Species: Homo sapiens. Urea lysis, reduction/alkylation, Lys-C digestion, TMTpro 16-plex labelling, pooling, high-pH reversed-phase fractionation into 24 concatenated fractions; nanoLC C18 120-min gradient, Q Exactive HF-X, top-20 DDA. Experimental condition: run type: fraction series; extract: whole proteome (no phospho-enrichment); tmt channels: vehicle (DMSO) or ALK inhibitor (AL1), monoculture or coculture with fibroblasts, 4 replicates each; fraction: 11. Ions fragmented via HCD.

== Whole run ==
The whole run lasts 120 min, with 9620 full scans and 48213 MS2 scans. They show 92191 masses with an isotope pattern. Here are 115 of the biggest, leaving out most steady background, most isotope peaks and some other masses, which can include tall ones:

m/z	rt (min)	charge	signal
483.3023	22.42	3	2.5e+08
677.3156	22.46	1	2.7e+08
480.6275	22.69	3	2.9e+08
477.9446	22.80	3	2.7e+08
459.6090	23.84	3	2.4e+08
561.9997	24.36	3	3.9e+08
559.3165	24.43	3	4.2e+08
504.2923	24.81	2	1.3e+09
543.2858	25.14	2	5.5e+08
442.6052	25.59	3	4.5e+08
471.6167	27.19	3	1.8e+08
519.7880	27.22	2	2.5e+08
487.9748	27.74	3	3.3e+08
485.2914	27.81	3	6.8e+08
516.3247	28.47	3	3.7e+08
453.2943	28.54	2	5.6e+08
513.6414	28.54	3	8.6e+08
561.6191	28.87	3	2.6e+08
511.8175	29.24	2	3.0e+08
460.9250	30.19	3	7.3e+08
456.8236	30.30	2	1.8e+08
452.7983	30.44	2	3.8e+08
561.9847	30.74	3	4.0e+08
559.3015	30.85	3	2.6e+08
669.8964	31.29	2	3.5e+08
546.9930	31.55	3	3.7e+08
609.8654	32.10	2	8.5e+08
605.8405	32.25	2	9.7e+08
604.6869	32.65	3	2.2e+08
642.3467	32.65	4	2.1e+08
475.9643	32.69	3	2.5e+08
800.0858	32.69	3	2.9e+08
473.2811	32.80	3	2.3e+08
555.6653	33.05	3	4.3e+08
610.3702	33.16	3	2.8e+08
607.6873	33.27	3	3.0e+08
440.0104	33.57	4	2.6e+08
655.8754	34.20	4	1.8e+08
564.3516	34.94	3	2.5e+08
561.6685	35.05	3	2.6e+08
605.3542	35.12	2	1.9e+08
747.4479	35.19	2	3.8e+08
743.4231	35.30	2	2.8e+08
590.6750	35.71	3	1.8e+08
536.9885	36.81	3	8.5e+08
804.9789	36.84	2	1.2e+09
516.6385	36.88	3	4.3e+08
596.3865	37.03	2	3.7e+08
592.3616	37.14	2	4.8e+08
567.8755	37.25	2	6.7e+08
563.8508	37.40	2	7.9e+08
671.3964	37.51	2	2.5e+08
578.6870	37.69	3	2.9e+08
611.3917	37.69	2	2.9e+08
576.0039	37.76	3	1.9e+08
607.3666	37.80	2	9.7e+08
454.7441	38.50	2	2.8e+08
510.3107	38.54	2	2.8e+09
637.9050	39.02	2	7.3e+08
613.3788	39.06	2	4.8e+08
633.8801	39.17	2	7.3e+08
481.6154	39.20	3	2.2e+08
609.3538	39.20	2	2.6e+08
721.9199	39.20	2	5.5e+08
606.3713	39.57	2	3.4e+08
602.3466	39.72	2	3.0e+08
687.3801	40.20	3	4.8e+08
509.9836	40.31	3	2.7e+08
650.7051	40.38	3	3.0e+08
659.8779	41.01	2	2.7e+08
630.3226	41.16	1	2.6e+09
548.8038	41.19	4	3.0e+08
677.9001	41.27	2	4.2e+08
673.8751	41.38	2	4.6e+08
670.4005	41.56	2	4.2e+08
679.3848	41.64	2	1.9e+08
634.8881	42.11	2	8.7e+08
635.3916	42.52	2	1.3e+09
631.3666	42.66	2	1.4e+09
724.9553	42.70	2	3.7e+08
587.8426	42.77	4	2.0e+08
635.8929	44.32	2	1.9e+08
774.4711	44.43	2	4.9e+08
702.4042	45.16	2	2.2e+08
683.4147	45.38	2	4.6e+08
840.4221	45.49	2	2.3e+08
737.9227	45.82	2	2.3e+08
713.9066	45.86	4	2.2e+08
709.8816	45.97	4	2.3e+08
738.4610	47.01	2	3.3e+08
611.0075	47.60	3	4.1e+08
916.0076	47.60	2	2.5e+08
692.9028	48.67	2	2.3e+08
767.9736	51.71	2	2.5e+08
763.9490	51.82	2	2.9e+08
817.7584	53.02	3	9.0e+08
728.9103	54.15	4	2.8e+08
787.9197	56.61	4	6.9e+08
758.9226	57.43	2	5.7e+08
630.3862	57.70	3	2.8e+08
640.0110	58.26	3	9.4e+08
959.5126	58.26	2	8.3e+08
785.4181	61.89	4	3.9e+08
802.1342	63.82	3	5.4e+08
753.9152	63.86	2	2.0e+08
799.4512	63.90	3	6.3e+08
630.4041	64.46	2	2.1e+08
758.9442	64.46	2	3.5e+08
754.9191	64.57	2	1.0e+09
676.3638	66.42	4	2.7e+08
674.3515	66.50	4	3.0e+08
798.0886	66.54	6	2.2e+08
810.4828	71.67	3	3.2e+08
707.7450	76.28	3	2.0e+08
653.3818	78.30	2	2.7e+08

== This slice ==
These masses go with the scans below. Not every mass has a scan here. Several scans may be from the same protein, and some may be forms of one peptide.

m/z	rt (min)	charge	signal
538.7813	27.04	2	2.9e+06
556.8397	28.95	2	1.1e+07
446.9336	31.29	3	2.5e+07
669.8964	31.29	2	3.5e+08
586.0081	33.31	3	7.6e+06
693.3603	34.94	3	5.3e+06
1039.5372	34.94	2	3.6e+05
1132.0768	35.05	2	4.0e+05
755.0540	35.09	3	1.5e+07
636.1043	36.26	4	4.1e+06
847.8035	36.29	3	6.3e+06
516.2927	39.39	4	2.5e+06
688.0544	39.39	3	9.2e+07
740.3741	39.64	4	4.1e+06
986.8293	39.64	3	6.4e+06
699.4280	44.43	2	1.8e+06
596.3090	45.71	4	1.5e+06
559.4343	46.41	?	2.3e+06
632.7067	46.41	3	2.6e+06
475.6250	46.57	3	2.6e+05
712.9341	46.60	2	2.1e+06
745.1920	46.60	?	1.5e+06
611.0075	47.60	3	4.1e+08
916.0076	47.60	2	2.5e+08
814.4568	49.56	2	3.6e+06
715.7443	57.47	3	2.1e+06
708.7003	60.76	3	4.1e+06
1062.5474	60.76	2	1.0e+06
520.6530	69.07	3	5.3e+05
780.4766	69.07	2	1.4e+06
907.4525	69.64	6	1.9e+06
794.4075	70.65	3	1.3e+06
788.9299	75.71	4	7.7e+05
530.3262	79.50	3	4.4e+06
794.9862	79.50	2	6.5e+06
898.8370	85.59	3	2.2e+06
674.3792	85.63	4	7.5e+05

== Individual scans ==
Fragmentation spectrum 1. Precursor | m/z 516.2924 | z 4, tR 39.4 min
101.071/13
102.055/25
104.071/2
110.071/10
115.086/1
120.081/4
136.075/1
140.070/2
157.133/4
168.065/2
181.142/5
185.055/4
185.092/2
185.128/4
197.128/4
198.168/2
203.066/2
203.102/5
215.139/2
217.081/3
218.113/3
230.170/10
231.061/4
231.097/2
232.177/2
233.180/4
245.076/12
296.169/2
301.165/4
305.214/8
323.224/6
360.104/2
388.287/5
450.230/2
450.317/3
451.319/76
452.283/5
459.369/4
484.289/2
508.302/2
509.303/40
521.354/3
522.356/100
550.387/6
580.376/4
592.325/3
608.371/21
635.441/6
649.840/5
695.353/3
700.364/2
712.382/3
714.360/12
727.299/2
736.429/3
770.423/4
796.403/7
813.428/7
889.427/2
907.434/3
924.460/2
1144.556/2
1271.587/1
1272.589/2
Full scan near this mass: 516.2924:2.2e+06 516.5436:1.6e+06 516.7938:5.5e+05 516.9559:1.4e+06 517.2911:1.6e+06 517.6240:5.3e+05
Best hit: (tmtpro)-K(tmtpro)DDTDDEIAK(tmtpro) (confidence 99%)
From: Calnexin (CANX, P27824)
Peak assignments: 102.055 immonium E | 157.133 int(IA-CO) | 185.128 int(IA) | 203.066 int(DD-CO) | 217.081 int(DT) | 231.061 int(DD) | 245.076 int(DE) | 305.214 cleaved tag | 360.104 int(DDE) | 451.319 y1+ | 484.289 b3++ | 522.356 y2+ | 592.325 b5++ | 635.441 y3+ | 649.840 b6++ | 714.360 b7++

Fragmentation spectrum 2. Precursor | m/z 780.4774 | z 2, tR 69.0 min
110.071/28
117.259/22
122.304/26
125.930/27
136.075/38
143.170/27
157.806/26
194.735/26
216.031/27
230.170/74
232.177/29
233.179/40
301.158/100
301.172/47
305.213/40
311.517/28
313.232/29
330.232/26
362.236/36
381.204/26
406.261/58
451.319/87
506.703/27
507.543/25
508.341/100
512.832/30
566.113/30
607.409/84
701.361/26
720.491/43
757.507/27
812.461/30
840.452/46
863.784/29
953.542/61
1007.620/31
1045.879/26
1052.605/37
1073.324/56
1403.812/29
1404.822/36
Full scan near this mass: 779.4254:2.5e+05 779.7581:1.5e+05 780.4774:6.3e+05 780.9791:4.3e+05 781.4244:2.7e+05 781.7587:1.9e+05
Best hit: (tmtpro)-TFTWLVGK(tmtpro) (confidence 99%)
From: Unconventional myosin-Ic (MYO1C, O00159)
Peak assignments: 305.213 cleaved tag | 406.261 b1+ | 451.319 y1+ | 508.341 y2+ | 607.409 y3+ | 720.491 y4+ | 812.461 a4+ | 840.452 b4+ | 953.542 b5+ | 1007.620 y6+ | 1052.605 b6+

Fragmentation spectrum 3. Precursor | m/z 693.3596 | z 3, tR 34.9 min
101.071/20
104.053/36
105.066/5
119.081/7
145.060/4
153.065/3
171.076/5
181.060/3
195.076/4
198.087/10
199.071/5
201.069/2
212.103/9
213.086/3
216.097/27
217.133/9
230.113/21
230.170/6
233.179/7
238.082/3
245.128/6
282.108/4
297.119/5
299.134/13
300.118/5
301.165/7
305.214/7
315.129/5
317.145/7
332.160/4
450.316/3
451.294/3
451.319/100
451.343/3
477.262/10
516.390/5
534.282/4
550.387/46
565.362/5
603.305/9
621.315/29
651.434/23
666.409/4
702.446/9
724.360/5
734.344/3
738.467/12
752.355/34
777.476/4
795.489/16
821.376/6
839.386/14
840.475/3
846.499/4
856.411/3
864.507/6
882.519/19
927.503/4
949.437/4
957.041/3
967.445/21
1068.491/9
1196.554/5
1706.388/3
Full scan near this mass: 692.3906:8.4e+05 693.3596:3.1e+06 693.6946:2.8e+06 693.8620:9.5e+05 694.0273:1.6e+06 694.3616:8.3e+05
Best hit: (tmtpro)-GDGSMSQTQSGSTVK(tmtpro) (confidence 99%)
From: Protease 1 (P15636, Achromobacter lyticus), a common contaminant
Peak assignments: 101.071 immonium Q | 104.053 immonium M | 145.060 int(GS) | 198.087 int(SQ-H2O) | 212.103 int(QT-H2O) | 216.097 int(SQ) | 230.113 int(QT) | 299.134 int(SQT-H2O) | 305.214 cleaved tag | 317.145 int(SQT) | 451.319 y1+ | 477.262 b2+ | 534.282 b3+ | 550.387 y2+ | 603.305 b4-H2O+ | 621.315 b4+ | 651.434 y3+ | 724.360 a5+ | 734.344 b5-H2O+ | 738.467 y4+ | 752.355 b5+ | 777.476 y5-H2O+ | 795.489 y5+ | 821.376 b6-H2O+ | 839.386 b6+ | 864.507 y6-H2O+ | 882.519 y6+ | 949.437 b7-H2O+ | 967.445 b7+ | 1068.491 b8+ | 1196.554 b9+

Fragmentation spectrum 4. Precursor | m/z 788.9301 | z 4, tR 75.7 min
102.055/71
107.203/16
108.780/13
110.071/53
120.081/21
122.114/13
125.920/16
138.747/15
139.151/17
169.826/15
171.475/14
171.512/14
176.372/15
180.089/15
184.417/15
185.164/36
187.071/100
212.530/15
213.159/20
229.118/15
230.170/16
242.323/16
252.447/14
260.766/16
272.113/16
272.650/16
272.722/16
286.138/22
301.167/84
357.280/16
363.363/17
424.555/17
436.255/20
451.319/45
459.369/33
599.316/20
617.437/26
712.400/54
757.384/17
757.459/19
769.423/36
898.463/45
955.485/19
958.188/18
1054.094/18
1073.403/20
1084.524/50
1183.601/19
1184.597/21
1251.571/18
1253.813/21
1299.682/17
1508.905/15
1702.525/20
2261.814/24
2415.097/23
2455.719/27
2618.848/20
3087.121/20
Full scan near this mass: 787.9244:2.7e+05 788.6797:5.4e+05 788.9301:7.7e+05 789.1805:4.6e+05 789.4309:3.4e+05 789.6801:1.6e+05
Best hit: (tmtpro)-MYLGEGEVLVEGLVEEENRHLK(tmtpro) selected as M+1 (confidence 90%)
From: Dystonin (DST, Q03001)
Peak assignments: 102.055 immonium E | 110.071 immonium H | 286.138 int(GEV) | 436.255 b1+ | 451.319 y1+ | 599.316 b2+ | 712.400 b3+ | 769.423 b4+ | 898.463 b5+ | 955.485 b6+ | 1084.524 b7+ | 1183.601 b8+ | 1184.597 b8+ isotope

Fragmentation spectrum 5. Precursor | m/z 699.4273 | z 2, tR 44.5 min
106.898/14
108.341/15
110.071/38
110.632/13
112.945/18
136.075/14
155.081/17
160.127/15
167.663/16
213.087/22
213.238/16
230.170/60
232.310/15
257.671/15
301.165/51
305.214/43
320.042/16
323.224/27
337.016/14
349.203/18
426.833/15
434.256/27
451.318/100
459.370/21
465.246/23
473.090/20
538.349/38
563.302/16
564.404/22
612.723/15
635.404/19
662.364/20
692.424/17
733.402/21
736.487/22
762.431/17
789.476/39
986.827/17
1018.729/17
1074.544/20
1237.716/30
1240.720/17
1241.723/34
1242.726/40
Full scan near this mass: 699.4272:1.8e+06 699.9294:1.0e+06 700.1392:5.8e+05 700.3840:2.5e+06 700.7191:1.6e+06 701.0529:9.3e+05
Best hit: (tmtpro)-EEVATLK(tmtpro) (confidence 98%)
From: Protein FAM76A (FAM76A, Q8TAV0)
Peak assignments: 305.214 cleaved tag | 434.256 b1+ | 451.318 y1+ | 563.302 b2+ | 564.404 y2+ | 662.364 b3+ | 733.402 b4+ | 736.487 y4+

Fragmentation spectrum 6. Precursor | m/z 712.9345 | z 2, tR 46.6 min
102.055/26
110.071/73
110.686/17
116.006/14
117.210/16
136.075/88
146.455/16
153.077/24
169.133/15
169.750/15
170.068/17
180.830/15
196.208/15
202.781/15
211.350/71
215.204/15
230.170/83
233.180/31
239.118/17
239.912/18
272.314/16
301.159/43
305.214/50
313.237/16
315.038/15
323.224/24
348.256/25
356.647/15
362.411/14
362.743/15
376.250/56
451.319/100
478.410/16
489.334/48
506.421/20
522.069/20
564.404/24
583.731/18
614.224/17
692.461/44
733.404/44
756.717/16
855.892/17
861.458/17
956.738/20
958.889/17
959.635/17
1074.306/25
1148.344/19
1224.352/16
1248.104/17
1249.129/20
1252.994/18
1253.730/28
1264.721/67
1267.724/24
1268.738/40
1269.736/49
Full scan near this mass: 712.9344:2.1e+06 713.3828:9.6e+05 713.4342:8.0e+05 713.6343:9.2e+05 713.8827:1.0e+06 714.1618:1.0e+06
Best hit: (tmtpro)-AIEDQLK(tmtpro) (confidence 95%)
From: Deubiquitinase OTUD6B (OTUD6B, Q8N6M0)
Peak assignments: 102.055 immonium E | 305.214 cleaved tag | 348.256 a1+ | 376.250 b1+ | 451.319 y1+ | 489.334 b2+ | 564.404 y2+ | 692.461 y3+ | 733.404 b4+ | 861.458 b5+

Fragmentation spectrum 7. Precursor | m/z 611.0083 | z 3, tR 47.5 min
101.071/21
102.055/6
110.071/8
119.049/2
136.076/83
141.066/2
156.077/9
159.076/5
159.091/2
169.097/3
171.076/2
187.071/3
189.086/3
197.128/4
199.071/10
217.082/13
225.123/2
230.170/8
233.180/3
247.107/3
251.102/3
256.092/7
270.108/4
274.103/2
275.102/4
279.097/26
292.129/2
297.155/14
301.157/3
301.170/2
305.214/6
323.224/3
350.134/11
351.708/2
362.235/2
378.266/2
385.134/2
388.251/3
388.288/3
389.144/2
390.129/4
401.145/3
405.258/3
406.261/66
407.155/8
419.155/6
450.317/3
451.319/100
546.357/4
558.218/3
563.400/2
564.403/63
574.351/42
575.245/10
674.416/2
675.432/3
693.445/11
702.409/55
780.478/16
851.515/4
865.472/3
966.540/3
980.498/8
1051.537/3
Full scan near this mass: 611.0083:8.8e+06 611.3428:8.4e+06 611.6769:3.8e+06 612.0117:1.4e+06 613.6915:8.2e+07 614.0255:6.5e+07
Best hit: (tmtpro)-TPAQYDASELK(tmtpro) (confidence 99%)
From: Annexin A2 (ANXA2, P07355) (or a close relative)
Peak assignments: 101.071 immonium Q | 102.055 immonium E | 136.076 immonium Y | 141.066 int(AS-H2O) | 159.076 int(AS) | 169.097 int(PA) | 187.071 int(DA) | 189.086 int(SE-CO) | 199.071 int(SE-H2O) | 217.082 int(SE) | 251.102 int(YD-CO) | 256.092 int(DAS-H2O) | 274.103 int(DAS) | 279.097 int(YD) | 292.129 int(QY) | 297.155 int(PAQ) | 305.214 cleaved tag | 350.134 int(YDA) | 378.266 a1+ | 406.261 b1+ | 407.155 int(QYD) | 451.319 y1+ | 546.357 a3+ | 564.403 y2+ | 574.351 b3+ | 575.245 int(PAQYD) | 674.416 a4+ | 675.432 y3-H2O+ | 693.445 y3+ | 702.409 b4+ | 780.478 y4+ | 851.515 y5+ | 865.472 b5+ | 966.540 y6+ | 980.498 b6+ | 1051.537 b7+

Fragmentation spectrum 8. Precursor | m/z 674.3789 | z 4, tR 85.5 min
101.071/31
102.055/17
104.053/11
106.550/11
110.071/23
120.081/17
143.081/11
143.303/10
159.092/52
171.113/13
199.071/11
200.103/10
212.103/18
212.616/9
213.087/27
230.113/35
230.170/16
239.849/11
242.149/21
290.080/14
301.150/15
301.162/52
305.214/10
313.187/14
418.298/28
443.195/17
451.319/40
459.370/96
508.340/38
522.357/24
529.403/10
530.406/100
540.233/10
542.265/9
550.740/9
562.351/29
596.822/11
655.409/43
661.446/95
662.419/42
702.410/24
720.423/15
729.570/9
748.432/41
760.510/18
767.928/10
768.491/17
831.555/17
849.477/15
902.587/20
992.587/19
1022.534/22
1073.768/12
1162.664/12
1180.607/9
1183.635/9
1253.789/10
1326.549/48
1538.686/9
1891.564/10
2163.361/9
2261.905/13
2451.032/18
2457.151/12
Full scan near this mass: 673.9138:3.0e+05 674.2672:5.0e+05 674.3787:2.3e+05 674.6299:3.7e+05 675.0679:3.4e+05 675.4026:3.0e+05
Best hit: (tmtpro)-ISGWTQALPDMVVSHLFGK(tmtpro) (confidence 99%)
From: Protein NDRG1 (NDRG1, Q92597)
Peak assignments: 101.071 immonium Q | 104.053 immonium M | 110.071 immonium H | 120.081 immonium F | 159.092 immonium W | 301.150 int(TQA) | 305.214 cleaved tag | 313.187 int(QAL) | 418.298 b1+ | 443.195 int(PDMV) | 451.319 y1+ | 508.340 y2+ | 542.265 int(PDMVV) | 562.351 b3+ | 655.409 y3+ | 748.432 b4+ | 768.491 y4+ | 849.477 b5+ | 992.587 y6+

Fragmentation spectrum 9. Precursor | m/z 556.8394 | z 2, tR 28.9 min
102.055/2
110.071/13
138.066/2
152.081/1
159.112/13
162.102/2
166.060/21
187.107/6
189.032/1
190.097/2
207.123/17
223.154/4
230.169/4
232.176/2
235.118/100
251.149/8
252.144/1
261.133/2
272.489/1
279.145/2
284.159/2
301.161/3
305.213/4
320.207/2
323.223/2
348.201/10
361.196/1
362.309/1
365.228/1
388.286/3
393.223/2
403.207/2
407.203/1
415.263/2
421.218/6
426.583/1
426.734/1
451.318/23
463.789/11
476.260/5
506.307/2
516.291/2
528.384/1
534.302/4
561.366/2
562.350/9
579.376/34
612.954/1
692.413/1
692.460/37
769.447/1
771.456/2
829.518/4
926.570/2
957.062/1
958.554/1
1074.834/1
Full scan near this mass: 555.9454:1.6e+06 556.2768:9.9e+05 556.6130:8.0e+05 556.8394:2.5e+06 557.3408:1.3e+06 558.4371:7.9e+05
Best hit: SVPHLQK(tmtpro) (confidence 98%)
From: Annexin A2 (ANXA2, P07355) (or a close relative)
Peak assignments: 110.071 immonium H | 159.112 a2+ | 187.107 b2+ | 207.123 int(PH-CO) | 223.154 int(HL-CO) | 235.118 int(PH) | 251.149 int(HL) | 284.159 b3+ | 305.213 cleaved tag | 348.201 int(PHL) | 393.223 a4+ | 403.207 b4-H2O+ | 415.263 y4++ | 421.218 b4+ | 451.318 y1+ | 463.789 y5++ | 476.260 int(PHLQ) | 506.307 a5+ | 516.291 b5-H2O+ | 534.302 b5+ | 561.366 y2-H2O+ | 562.350 y2-NH3+ | 579.376 y2+ | 692.460 y3+ | 829.518 y4+ | 926.570 y5+

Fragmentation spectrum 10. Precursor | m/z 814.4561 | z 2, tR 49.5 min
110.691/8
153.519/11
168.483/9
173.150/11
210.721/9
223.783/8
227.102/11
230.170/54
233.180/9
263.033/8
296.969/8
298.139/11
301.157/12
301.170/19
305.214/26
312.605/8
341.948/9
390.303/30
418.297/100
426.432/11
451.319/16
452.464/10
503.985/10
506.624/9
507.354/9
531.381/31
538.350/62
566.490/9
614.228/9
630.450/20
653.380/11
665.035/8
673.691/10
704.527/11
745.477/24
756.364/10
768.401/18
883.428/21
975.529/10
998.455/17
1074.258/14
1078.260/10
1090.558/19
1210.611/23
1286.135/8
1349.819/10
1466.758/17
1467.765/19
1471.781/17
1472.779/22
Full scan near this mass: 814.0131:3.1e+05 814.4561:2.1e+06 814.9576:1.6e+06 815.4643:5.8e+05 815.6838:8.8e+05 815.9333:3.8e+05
Best hit: (tmtpro)-IIVDDDDSK(tmtpro) (confidence 99%)
From: Maspardin (SPG21, Q9NZD8)
Peak assignments: 305.214 cleaved tag | 390.303 a1+ | 418.297 b1+ | 451.319 y1+ | 531.381 b2+ | 538.350 y2+ | 630.450 b3+ | 653.380 y3+ | 745.477 b4+ | 768.401 y4+ | 883.428 y5+ | 975.529 b6+ | 998.455 y6+ | 1090.558 b7+ | 1210.611 y8+

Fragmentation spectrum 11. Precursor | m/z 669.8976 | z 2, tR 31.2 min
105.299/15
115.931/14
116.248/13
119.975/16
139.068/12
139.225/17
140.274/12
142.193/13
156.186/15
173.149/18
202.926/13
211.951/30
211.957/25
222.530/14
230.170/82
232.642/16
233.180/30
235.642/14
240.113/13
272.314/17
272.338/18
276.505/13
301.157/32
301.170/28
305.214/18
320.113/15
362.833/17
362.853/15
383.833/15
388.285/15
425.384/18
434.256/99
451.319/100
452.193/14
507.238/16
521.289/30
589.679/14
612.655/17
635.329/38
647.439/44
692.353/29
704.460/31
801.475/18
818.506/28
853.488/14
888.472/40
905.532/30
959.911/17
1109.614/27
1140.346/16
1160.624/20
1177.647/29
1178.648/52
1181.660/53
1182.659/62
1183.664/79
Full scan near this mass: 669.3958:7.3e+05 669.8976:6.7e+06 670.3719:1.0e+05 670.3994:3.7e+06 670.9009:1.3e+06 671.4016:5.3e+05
Best hit: (tmtpro)-ESNGPVK(tmtpro) (confidence 98%)
From: Superoxide dismutase [Cu-Zn] (SOD1, P00441)
Peak assignments: 305.214 cleaved tag | 434.256 b1+ | 451.319 y1+ | 521.289 b2+ | 635.329 b3+ | 647.439 y3+ | 692.353 b4+ | 704.460 y4+ | 801.475 y5-NH3+ | 818.506 y5+ | 888.472 b6+ | 905.532 y6+

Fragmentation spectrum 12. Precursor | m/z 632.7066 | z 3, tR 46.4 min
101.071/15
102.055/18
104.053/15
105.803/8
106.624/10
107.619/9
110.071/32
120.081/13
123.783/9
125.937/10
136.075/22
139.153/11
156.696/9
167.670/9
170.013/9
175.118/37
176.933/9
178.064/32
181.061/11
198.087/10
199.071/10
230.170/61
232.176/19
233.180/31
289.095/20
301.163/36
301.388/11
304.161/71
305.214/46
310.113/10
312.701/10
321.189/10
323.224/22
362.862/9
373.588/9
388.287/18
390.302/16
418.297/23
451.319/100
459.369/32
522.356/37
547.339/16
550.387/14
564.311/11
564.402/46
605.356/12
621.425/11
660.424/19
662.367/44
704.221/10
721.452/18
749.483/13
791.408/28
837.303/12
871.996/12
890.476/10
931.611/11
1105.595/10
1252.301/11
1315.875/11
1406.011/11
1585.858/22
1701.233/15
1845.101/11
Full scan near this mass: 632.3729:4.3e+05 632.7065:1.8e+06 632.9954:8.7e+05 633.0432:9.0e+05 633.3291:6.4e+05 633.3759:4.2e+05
Best hit: (tmtpro)-IEDEVTRQVAK(tmtpro) (confidence 99%)
From: Dystonin (DST, Q03001)
Peak assignments: 101.071 immonium Q | 102.055 immonium E | 305.214 cleaved tag | 390.302 a1+ | 418.297 b1+ | 451.319 y1+ | 522.356 y2+ | 547.339 b2+ | 621.425 y3+ | 662.367 b3+ | 749.483 y4+ | 791.408 b4+ | 890.476 b5+

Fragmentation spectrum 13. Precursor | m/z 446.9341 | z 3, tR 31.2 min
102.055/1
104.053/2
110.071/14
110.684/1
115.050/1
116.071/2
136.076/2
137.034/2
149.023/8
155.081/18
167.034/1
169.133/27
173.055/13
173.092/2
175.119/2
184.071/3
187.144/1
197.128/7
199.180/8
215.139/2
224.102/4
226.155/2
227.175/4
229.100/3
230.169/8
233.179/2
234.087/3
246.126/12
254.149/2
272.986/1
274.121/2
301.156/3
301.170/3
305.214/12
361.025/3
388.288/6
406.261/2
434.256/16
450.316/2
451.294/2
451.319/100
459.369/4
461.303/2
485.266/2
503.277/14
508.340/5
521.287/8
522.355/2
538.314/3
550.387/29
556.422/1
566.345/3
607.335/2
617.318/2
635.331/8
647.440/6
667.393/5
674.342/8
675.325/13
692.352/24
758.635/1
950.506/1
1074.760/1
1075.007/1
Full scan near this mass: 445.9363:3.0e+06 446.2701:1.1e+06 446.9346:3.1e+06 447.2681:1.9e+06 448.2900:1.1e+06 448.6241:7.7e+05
Same neutral mass as scan 11, at another charge and at about the same time. Recurring here: scan 11's b1+, b2+, b3+, b4+, y1+ and y3+.
Best hit: (tmtpro)-ESNGPVK(tmtpro) (confidence 99%)
From: Superoxide dismutase [Cu-Zn] (SOD1, P00441)
Peak assignments: 102.055 immonium E | 155.081 int(GP) | 169.133 int(PV-CO) | 197.128 int(PV) | 254.149 int(GPV) | 305.214 cleaved tag | 406.261 a1+ | 434.256 b1+ | 451.319 y1+ | 503.277 b2-H2O+ | 521.287 b2+ | 550.387 y2+ | 607.335 a3+ | 617.318 b3-H2O+ | 635.331 b3+ | 647.440 y3+ | 674.342 b4-H2O+ | 675.325 b4-NH3+ | 692.352 b4+

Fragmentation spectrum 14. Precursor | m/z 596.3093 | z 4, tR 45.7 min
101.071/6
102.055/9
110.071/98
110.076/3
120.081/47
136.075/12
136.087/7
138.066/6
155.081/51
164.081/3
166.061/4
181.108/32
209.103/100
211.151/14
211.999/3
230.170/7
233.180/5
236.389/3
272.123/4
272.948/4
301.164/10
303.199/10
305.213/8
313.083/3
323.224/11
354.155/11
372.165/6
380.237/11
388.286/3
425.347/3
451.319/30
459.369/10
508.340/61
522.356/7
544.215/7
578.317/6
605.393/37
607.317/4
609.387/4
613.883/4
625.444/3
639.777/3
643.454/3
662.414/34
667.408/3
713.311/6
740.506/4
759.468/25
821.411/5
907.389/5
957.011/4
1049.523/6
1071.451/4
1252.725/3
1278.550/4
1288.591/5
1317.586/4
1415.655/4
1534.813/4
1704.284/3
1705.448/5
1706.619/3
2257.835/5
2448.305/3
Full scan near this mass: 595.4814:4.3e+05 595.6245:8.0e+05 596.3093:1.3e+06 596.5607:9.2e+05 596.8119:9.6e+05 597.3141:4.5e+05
Best hit: HAYGDQYRATDFVVPGPGK(tmtpro) (confidence 99%)
From: Isocitrate dehydrogenase [NADP] cytoplasmic (IDH1, O75874)
Peak assignments: 101.071 immonium Q | 110.071 immonium H | 120.081 immonium F | 136.075 immonium Y | 155.081 int(PG) | 181.108 a2+ | 209.103 b2+ | 303.199 y3++ | 305.213 cleaved tag | 354.155 b3-H2O+ | 372.165 b3+ | 380.237 y5++ | 451.319 y1+ | 508.340 y2+ | 544.215 b5+ | 605.393 y3+ | 639.777 b11++ | 662.414 y4+ | 713.311 b12++ | 759.468 y5+ | 1278.550 b11+

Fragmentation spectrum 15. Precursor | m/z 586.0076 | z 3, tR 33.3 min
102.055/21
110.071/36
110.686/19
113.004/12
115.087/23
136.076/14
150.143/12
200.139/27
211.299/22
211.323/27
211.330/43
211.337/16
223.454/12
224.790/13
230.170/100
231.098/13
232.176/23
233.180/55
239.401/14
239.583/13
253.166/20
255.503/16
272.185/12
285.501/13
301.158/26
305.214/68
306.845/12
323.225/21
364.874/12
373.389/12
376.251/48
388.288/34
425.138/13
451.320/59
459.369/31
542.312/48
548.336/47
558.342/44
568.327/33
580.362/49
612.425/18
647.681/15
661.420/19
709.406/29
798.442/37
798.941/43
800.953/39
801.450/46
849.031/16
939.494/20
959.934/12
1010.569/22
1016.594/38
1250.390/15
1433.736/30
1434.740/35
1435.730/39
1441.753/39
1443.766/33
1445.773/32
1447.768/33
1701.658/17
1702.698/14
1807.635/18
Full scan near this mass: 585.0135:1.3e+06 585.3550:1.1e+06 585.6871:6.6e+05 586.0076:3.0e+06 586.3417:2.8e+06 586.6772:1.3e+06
Best hit: (tmtpro)-ATAIRTEEEK(tmtpro) (confidence 99%)
From: Merlin (NF2, P35240)
Peak assignments: 102.055 immonium E | 305.214 cleaved tag | 376.251 b1+ | 451.320 y1+ | 548.336 b3+ | 580.362 y2+ | 661.420 b4+ | 709.406 y3+ | 939.494 y5+

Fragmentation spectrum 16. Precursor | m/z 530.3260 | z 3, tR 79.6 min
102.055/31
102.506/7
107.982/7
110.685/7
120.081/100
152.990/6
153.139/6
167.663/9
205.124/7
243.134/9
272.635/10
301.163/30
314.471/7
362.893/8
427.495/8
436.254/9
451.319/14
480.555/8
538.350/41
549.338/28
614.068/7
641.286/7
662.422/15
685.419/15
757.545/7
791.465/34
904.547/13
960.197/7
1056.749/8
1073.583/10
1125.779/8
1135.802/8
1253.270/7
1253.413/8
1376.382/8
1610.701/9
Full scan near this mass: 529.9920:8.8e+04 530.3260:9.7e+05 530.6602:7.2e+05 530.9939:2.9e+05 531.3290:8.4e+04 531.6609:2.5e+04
Best hit: (tmtpro)-MILELFSK(tmtpro) (confidence 99%)
From: Glutathione S-transferase omega-1 (GSTO1, P78417)
Peak assignments: 102.055 immonium E | 120.081 immonium F | 243.134 int(LE) | 436.254 b1+ | 451.319 y1+ | 538.350 y2+ | 549.338 b2+ | 662.422 b3+ | 685.419 y3+ | 791.465 b4+ | 904.547 b5+

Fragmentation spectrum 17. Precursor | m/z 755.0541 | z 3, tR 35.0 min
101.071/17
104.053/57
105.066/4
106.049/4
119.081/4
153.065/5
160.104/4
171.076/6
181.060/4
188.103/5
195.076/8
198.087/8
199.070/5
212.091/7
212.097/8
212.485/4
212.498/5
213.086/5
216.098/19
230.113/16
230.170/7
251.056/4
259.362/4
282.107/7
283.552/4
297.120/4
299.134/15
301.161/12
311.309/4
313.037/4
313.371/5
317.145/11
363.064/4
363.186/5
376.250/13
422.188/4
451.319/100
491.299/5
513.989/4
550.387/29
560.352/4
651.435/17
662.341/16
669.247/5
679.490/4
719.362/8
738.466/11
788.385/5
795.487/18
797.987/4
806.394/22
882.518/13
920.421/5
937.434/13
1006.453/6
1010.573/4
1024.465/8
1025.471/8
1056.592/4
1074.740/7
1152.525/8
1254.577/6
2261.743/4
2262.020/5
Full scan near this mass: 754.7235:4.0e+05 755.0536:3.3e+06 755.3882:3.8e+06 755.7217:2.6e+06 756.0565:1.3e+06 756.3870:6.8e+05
Against scan 3, this peptide measures about 185.08 Da heavier. Shared peaks include scan 3's y1+, y2+, y3+, y4+, y5+ and y6+. Shifted by that mass: that scan's b2+ to 662.341 (b4+ here), b3+ to 719.362 (b5+ here), b4+ to 806.394 (b6+ here), b5+ to 937.434 (b7+ here), b6+ to 1024.465 (b8+ here).
Best hit: (tmtpro)-ANGDGSMSQTQSGSTVK(tmtpro) (confidence 99%)
From: Protease 1 (P15636, Achromobacter lyticus), a common contaminant
Peak assignments: 101.071 immonium Q | 104.053 immonium M | 188.103 int(SQ-CO) | 198.087 int(SQ-H2O) | 216.098 int(SQ) | 230.113 int(QT) | 299.134 int(SQT-H2O) | 317.145 int(SQT) | 376.250 b1+ | 451.319 y1+ | 550.387 y2+ | 651.435 y3+ | 662.341 b4+ | 719.362 b5+ | 738.466 y4+ | 788.385 b6-H2O+ | 795.487 y5+ | 806.394 b6+ | 882.518 y6+ | 937.434 b7+ | 1006.453 b8-H2O+ | 1010.573 y7+ | 1024.465 b8+ | 1025.471 b8+ isotope | 1152.525 b9+

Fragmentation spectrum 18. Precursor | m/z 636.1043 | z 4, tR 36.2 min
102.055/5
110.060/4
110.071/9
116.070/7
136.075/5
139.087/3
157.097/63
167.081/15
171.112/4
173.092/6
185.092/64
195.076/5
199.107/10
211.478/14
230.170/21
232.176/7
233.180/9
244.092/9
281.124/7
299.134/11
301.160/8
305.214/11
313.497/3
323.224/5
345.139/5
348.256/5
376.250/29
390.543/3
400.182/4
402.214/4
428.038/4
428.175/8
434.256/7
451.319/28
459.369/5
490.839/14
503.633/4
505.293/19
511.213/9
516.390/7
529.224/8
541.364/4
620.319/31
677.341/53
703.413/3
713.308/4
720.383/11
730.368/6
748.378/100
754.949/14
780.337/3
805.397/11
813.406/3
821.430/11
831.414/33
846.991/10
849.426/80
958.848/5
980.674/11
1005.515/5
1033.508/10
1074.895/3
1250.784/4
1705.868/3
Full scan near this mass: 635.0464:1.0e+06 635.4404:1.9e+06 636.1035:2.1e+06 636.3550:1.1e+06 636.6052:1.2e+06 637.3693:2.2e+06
Best hit: (tmtpro)-AEDGATPSPSNETPK(tmtpro)K(tmtpro) (confidence 99%)
From: Myristoylated alanine-rich C-kinase substrate (MARCKS, P29966)
Peak assignments: 102.055 immonium E | 157.097 int(PS-CO) | 167.081 int(PS-H2O) | 171.112 int(TP-CO) | 173.092 int(AT) | 185.092 int(PS) | 199.107 int(TP) | 244.092 int(NE) | 281.124 int(PSN-H2O) | 299.134 int(PSN) | 305.214 cleaved tag | 345.139 int(NET) | 348.256 a1+ | 376.250 b1+ | 428.175 int(PSNE) | 451.319 y1+ | 490.839 y3++ | 503.633 y8+++ | 505.293 b2+ | 529.224 int(PSNET) | 541.364 y4++ | 620.319 b3+ | 677.341 b4+ | 720.383 a5+ | 730.368 b5-H2O+ | 748.378 b5+ | 754.949 y8++ | 821.430 a6+ | 831.414 b6-H2O+ | 846.991 y10++ | 849.426 b6+ | 980.674 y3+ | 1005.515 a8+ | 1033.508 b8+

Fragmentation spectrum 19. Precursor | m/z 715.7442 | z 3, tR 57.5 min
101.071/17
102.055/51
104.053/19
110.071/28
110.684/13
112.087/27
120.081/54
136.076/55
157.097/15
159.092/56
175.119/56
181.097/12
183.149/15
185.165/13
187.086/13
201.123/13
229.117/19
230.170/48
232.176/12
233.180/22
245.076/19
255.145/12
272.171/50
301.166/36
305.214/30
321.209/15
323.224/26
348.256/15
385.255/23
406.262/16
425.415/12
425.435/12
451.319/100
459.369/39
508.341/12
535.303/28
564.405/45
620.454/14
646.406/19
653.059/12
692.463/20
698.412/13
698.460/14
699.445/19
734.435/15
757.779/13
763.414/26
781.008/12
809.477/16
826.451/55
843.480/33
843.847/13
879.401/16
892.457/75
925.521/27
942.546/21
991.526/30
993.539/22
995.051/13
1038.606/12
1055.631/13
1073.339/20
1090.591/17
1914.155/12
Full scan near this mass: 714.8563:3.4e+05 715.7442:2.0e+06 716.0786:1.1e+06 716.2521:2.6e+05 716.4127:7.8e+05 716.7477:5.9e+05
Best hit: (tmtpro)-TEIDEVVLVGGSTRIPR (confidence 99%)
From: Heat shock 70 kDa protein 13 (HSPA13, P48723)
Peak assignments: 102.055 immonium E | 112.087 immonium R-NH3 | 175.119 y1+ | 255.145 y2-NH3+ | 272.171 y2+ | 305.214 cleaved tag | 385.255 y3+ | 406.262 b1+ | 535.303 b2+ | 763.414 b4+ | 826.451 y8-NH3+ | 843.480 y8+ | 892.457 b5+ | 925.521 y9-NH3+ | 942.546 y9+ | 991.526 b6+ | 1038.606 y10-NH3+ | 1055.631 y10+ | 1090.591 b7+

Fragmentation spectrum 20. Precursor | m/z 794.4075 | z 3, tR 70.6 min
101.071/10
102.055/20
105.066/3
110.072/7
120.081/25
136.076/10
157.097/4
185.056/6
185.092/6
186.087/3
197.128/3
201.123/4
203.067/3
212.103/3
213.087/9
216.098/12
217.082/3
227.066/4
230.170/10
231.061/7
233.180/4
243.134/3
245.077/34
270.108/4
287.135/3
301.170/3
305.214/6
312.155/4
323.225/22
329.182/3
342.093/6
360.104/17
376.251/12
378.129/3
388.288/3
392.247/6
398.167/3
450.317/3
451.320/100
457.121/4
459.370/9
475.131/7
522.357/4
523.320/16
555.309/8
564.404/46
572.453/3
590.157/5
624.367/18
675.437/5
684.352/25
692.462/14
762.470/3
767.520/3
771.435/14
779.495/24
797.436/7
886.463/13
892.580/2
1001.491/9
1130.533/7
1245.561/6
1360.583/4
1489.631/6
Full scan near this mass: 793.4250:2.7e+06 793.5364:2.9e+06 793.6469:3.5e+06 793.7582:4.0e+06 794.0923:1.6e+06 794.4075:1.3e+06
Best hit: (tmtpro)-AFTFDDEDDELSQLK(tmtpro) (confidence 99%)
From: Spermatogenesis-defective protein 39 homolog (VIPAS39, Q9H9C1)
Peak assignments: 101.071 immonium Q | 102.055 immonium E | 120.081 immonium F | 201.123 int(LS) | 203.067 int(DD-CO) | 216.098 int(SQ) | 217.082 int(DE-CO) | 227.066 int(DE-H2O) | 231.061 int(DD) | 243.134 int(EL) | 245.077 int(DE) | 305.214 cleaved tag | 329.182 int(LSQ) | 342.093 int(DDE-H2O) | 360.104 int(DDE) | 376.251 b1+ | 378.129 int(FDD) | 451.320 y1+ | 475.131 int(DDED) | 523.320 b2+ | 564.404 y2+ | 624.367 b3+ | 675.437 y3-NH3+ | 692.462 y3+ | 762.470 y4-NH3+ | 771.435 b4+ | 779.495 y4+ | 886.463 b5+ | 892.580 y5+ | 1001.491 b6+ | 1130.533 b7+ | 1245.561 b8+ | 1360.583 b9+ | 1489.631 b10+

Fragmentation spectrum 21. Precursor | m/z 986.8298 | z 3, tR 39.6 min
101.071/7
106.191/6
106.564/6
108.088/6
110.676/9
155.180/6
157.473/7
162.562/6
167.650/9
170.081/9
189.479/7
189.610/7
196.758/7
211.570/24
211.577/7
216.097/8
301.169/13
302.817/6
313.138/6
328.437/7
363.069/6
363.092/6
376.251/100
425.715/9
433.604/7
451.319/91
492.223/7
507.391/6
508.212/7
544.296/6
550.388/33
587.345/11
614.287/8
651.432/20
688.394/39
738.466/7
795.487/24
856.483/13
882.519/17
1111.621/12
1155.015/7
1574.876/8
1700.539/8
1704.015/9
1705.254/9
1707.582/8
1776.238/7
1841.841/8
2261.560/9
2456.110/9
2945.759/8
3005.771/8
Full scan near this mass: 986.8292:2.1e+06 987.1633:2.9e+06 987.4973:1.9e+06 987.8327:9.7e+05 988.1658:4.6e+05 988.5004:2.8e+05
Compared with scan 17, this peptide measures about 695.33 Da heavier. Shared peaks include scan 17's b1+, y1+, y2+, y3+, y4+, y5+ and y6+.
Best hit: (tmtpro)-APNTPASGANGDGSMSQTQSGSTVK(tmtpro) (confidence 90%)
From: Protease 1 (P15636, Achromobacter lyticus), a common contaminant
Peak assignments: 101.071 immonium Q | 216.097 int(NT) | 376.251 b1+ | 451.319 y1+ | 550.388 y2+ | 587.345 b3+ | 651.432 y3+ | 688.394 b4+ | 738.466 y4+ | 795.487 y5+ | 856.483 b6+ | 882.519 y6+ | 1111.621 y8+

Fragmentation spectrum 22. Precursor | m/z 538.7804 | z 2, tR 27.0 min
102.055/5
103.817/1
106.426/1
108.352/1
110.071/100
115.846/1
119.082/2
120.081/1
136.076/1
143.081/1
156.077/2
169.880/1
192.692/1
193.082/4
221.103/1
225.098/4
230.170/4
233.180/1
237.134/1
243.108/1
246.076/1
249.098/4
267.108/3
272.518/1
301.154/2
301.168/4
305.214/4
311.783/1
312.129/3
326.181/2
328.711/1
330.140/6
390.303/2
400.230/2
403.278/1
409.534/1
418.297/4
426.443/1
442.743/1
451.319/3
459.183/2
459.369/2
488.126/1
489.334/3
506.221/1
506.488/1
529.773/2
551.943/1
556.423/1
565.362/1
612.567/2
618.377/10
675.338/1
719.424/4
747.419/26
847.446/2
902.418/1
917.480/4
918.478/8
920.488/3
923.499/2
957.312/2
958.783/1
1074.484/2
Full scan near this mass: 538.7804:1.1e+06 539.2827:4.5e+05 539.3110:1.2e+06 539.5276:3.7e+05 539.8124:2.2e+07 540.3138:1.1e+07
Best hit: (tmtpro)-LAEEHSS (confidence 95%)
From: ATP synthase F(1) complex subunit beta, mitochondrial (ATP5F1B, P06576)
Peak assignments: 102.055 immonium E | 110.071 immonium H | 193.082 y2+ | 225.098 int(HS) | 249.098 int(EH-H2O) | 267.108 int(EH) | 305.214 cleaved tag | 312.129 y3-H2O+ | 330.140 y3+ | 390.303 a1+ | 418.297 b1+ | 442.743 b5++ | 459.183 y4+ | 489.334 b2+ | 529.773 prec-H2O++ | 618.377 b3+ | 719.424 a4+ | 747.419 b4+

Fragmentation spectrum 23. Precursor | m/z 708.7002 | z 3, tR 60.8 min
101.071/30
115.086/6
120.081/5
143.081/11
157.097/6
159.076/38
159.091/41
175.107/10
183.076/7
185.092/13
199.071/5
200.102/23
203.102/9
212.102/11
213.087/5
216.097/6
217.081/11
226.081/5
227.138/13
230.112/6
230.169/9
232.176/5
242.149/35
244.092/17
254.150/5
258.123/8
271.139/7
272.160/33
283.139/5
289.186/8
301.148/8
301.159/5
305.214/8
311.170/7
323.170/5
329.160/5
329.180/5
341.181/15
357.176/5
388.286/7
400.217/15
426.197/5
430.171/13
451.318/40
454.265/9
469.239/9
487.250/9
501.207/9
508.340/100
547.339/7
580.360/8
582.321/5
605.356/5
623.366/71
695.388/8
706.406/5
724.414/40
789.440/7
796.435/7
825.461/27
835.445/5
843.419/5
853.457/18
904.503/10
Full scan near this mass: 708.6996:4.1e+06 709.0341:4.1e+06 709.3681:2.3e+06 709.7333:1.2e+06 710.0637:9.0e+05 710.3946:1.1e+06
Best hit: SALQSINEWAAQTTDGK(tmtpro) (confidence 99%)
From: Serpin H1 (SERPINH1, P50454)
Peak assignments: 101.071 immonium Q | 115.086 int(AA-CO) | 143.081 int(AA) | 159.076 b2+ | 159.091 immonium W | 175.107 int(TT-CO) | 185.092 int(TT-H2O) | 199.071 int(TD-H2O) | 200.102 int(AQ) | 203.102 int(TT) | 212.102 int(QT-H2O) | 216.097 int(QS) | 217.081 int(TD) | 226.081 int(NE-H2O) | 230.112 int(QT) | 242.149 int(LQ) | 244.092 int(NE) | 254.150 b3-H2O+ | 258.123 int(WA) | 271.139 int(AAQ) | 272.160 b3+ | 283.139 int(AQT-H2O) | 301.148 int(AQT) | 305.214 cleaved tag | 311.170 int(LQS-H2O) | 329.160 int(WAA) | 329.180 int(LQS) | 357.176 int(INE) | 400.217 b4+ | 430.171 int(NEW) | 451.318 y1+ | 469.239 b5-H2O+ | 487.250 b5+ | 501.207 int(NEWA) | 508.340 y2+ | 582.321 b6-H2O+ | 605.356 y3-H2O+ | 623.366 y3+ | 706.406 y4-H2O+ | 724.414 y4+ | 825.461 y5+ | 843.419 b8+

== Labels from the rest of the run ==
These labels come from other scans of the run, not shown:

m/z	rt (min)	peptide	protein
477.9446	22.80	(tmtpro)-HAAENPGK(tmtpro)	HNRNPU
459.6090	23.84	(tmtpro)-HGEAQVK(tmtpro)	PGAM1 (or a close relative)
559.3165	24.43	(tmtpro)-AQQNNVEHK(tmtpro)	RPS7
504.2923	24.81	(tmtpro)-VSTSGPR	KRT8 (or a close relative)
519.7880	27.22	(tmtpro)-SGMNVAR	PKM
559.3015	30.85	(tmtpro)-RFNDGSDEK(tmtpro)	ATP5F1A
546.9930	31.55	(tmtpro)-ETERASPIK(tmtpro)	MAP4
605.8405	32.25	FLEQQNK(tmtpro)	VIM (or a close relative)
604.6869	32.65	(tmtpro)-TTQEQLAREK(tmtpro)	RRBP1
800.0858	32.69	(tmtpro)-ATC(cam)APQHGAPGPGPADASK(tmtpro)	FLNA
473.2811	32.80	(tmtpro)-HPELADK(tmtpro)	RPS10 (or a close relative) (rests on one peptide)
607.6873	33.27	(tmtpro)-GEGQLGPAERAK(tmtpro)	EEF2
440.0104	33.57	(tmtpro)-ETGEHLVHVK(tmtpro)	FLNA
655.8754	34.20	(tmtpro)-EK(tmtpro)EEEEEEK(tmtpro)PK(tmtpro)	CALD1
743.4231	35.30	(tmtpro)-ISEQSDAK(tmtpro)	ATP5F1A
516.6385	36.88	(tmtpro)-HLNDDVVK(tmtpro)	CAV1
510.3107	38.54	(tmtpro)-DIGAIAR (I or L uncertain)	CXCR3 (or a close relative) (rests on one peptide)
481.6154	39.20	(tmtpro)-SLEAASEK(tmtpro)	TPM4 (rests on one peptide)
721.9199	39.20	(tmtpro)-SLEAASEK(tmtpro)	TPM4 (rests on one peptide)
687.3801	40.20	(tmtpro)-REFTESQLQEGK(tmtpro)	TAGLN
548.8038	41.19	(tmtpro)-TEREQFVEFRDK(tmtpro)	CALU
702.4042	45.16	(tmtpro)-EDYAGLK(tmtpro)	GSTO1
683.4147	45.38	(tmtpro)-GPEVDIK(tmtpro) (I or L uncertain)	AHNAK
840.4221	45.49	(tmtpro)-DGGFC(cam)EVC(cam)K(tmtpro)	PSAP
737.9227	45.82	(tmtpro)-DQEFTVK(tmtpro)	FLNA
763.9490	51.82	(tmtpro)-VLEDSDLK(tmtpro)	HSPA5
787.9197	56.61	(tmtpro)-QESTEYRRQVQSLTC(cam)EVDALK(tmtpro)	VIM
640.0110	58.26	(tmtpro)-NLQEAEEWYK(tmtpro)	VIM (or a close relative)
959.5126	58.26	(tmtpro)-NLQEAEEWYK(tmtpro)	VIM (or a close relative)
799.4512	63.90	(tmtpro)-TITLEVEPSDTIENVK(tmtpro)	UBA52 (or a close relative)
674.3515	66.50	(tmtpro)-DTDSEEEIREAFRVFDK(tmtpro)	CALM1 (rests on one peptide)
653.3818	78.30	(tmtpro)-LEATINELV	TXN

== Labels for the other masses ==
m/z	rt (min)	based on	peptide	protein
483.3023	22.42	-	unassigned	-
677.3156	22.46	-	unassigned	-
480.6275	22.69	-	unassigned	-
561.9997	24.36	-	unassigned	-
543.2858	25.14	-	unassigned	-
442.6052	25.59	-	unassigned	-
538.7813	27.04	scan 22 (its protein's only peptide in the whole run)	(tmtpro)-LAEEHSS	ATP5F1B (rests on one peptide)
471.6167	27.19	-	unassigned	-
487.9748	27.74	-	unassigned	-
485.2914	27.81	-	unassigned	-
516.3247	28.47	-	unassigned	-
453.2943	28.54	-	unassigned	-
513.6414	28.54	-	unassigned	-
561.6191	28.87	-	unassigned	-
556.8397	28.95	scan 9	SVPHLQK(tmtpro)	ANXA2 (or a close relative)
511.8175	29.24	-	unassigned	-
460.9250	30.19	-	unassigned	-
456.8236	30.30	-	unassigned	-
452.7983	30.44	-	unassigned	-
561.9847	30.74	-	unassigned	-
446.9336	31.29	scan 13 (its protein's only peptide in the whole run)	(tmtpro)-ESNGPVK(tmtpro)	SOD1 (rests on one peptide)
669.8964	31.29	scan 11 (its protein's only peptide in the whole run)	(tmtpro)-ESNGPVK(tmtpro)	SOD1 (rests on one peptide)
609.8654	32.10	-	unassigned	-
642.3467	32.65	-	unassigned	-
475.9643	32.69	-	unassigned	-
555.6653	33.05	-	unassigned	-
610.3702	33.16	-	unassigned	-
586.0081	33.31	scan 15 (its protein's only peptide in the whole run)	(tmtpro)-ATAIRTEEEK(tmtpro)	NF2 (rests on one peptide)
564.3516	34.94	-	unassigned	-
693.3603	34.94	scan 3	(tmtpro)-GDGSMSQTQSGSTVK(tmtpro)	Protease 1 (P15636) of Achromobacter lyticus, a contaminant
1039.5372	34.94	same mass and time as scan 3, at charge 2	(tmtpro)-GDGSMSQTQSGSTVK(tmtpro)	Protease 1 (P15636) of Achromobacter lyticus, a contaminant
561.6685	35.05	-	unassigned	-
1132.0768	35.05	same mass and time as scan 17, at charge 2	(tmtpro)-ANGDGSMSQTQSGSTVK(tmtpro)	Protease 1 (P15636) of Achromobacter lyticus, a contaminant
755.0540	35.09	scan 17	(tmtpro)-ANGDGSMSQTQSGSTVK(tmtpro)	Protease 1 (P15636) of Achromobacter lyticus, a contaminant
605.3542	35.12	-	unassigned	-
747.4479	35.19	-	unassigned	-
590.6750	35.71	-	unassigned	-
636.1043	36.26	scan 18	(tmtpro)-AEDGATPSPSNETPK(tmtpro)K(tmtpro)	MARCKS
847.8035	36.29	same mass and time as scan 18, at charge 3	(tmtpro)-AEDGATPSPSNETPK(tmtpro)K(tmtpro)	MARCKS
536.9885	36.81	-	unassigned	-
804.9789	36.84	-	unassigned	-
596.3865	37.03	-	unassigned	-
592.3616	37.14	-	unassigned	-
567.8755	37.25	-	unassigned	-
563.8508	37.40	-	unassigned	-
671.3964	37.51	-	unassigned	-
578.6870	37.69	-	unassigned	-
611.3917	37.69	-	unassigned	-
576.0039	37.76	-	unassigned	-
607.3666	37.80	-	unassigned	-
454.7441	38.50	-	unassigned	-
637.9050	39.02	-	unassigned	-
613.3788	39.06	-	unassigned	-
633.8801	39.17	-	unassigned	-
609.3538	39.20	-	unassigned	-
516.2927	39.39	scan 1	(tmtpro)-K(tmtpro)DDTDDEIAK(tmtpro)	CANX
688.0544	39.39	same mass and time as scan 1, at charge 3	(tmtpro)-K(tmtpro)DDTDDEIAK(tmtpro)	CANX
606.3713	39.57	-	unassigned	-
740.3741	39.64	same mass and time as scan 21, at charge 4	(tmtpro)-APNTPASGANGDGSMSQTQSGSTVK(tmtpro)	Protease 1 (P15636) of Achromobacter lyticus, a contaminant
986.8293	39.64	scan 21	(tmtpro)-APNTPASGANGDGSMSQTQSGSTVK(tmtpro)	Protease 1 (P15636) of Achromobacter lyticus, a contaminant
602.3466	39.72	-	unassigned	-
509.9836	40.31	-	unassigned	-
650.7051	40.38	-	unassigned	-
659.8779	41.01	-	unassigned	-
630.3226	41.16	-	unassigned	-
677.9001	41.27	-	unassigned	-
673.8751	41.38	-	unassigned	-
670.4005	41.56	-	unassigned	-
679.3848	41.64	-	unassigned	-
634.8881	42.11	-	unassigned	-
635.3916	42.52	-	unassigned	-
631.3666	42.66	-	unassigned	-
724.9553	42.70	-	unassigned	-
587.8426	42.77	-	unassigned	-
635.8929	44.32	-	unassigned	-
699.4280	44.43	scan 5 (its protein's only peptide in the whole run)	(tmtpro)-EEVATLK(tmtpro)	FAM76A (rests on one peptide)
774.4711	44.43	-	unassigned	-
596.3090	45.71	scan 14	HAYGDQYRATDFVVPGPGK(tmtpro)	IDH1
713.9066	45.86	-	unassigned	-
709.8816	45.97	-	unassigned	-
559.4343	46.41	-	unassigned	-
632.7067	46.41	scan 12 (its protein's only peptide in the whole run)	(tmtpro)-IEDEVTRQVAK(tmtpro)	DST (rests on one peptide)
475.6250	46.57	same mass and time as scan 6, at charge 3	(tmtpro)-AIEDQLK(tmtpro)	OTUD6B
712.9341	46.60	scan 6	(tmtpro)-AIEDQLK(tmtpro)	OTUD6B
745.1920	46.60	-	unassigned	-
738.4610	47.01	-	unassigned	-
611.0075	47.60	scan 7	(tmtpro)-TPAQYDASELK(tmtpro)	ANXA2 (or a close relative)
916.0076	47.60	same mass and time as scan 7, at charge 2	(tmtpro)-TPAQYDASELK(tmtpro)	ANXA2 (or a close relative)
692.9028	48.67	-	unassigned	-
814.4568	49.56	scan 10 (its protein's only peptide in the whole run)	(tmtpro)-IIVDDDDSK(tmtpro)	SPG21 (rests on one peptide)
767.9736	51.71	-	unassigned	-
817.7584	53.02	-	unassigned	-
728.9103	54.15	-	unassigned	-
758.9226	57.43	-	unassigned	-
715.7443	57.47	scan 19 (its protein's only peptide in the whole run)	(tmtpro)-TEIDEVVLVGGSTRIPR	HSPA13 (rests on one peptide)
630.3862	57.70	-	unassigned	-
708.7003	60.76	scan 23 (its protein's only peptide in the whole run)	SALQSINEWAAQTTDGK(tmtpro)	SERPINH1 (rests on one peptide)
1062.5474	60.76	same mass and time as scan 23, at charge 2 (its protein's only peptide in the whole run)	SALQSINEWAAQTTDGK(tmtpro)	SERPINH1 (rests on one peptide)
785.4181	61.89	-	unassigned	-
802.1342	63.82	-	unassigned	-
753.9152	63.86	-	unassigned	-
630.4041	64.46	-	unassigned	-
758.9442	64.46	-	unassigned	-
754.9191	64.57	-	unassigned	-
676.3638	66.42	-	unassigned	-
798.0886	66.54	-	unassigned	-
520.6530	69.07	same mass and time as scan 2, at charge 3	(tmtpro)-TFTWLVGK(tmtpro)	MYO1C
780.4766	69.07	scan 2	(tmtpro)-TFTWLVGK(tmtpro)	MYO1C
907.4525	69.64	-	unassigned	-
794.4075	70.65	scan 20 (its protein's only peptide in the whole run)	(tmtpro)-AFTFDDEDDELSQLK(tmtpro)	VIPAS39 (rests on one peptide)
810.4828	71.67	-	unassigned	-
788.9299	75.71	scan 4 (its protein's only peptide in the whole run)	(tmtpro)-MYLGEGEVLVEGLVEEENRHLK(tmtpro) selected as M+1	DST (rests on one peptide)
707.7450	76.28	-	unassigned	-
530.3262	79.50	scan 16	(tmtpro)-MILELFSK(tmtpro)	GSTO1
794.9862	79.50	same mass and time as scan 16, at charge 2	(tmtpro)-MILELFSK(tmtpro)	GSTO1
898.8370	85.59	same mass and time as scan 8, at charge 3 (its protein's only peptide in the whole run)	(tmtpro)-ISGWTQALPDMVVSHLFGK(tmtpro)	NDRG1 (rests on one peptide)
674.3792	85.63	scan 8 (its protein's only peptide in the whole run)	(tmtpro)-ISGWTQALPDMVVSHLFGK(tmtpro)	NDRG1 (rests on one peptide)

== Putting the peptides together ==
- Scans 3, 17 and 21: 3 peptides of Protease 1 (P15636, Achromobacter lyticus), a common contaminant. These scans cover residues 287-311 of its 653 residues.
- Scans 4 and 12: 2 peptides of Dystonin (DST, Q03001). These scans cover residues 2842-2863 and 7278-7288 of its 7570 residues.
- Scans 7 and 9: 2 peptides of Annexin A2 (ANXA2, P07355). These scans cover residues 105-115 and 221-227 of its 339 residues. Each could also come from a close relative.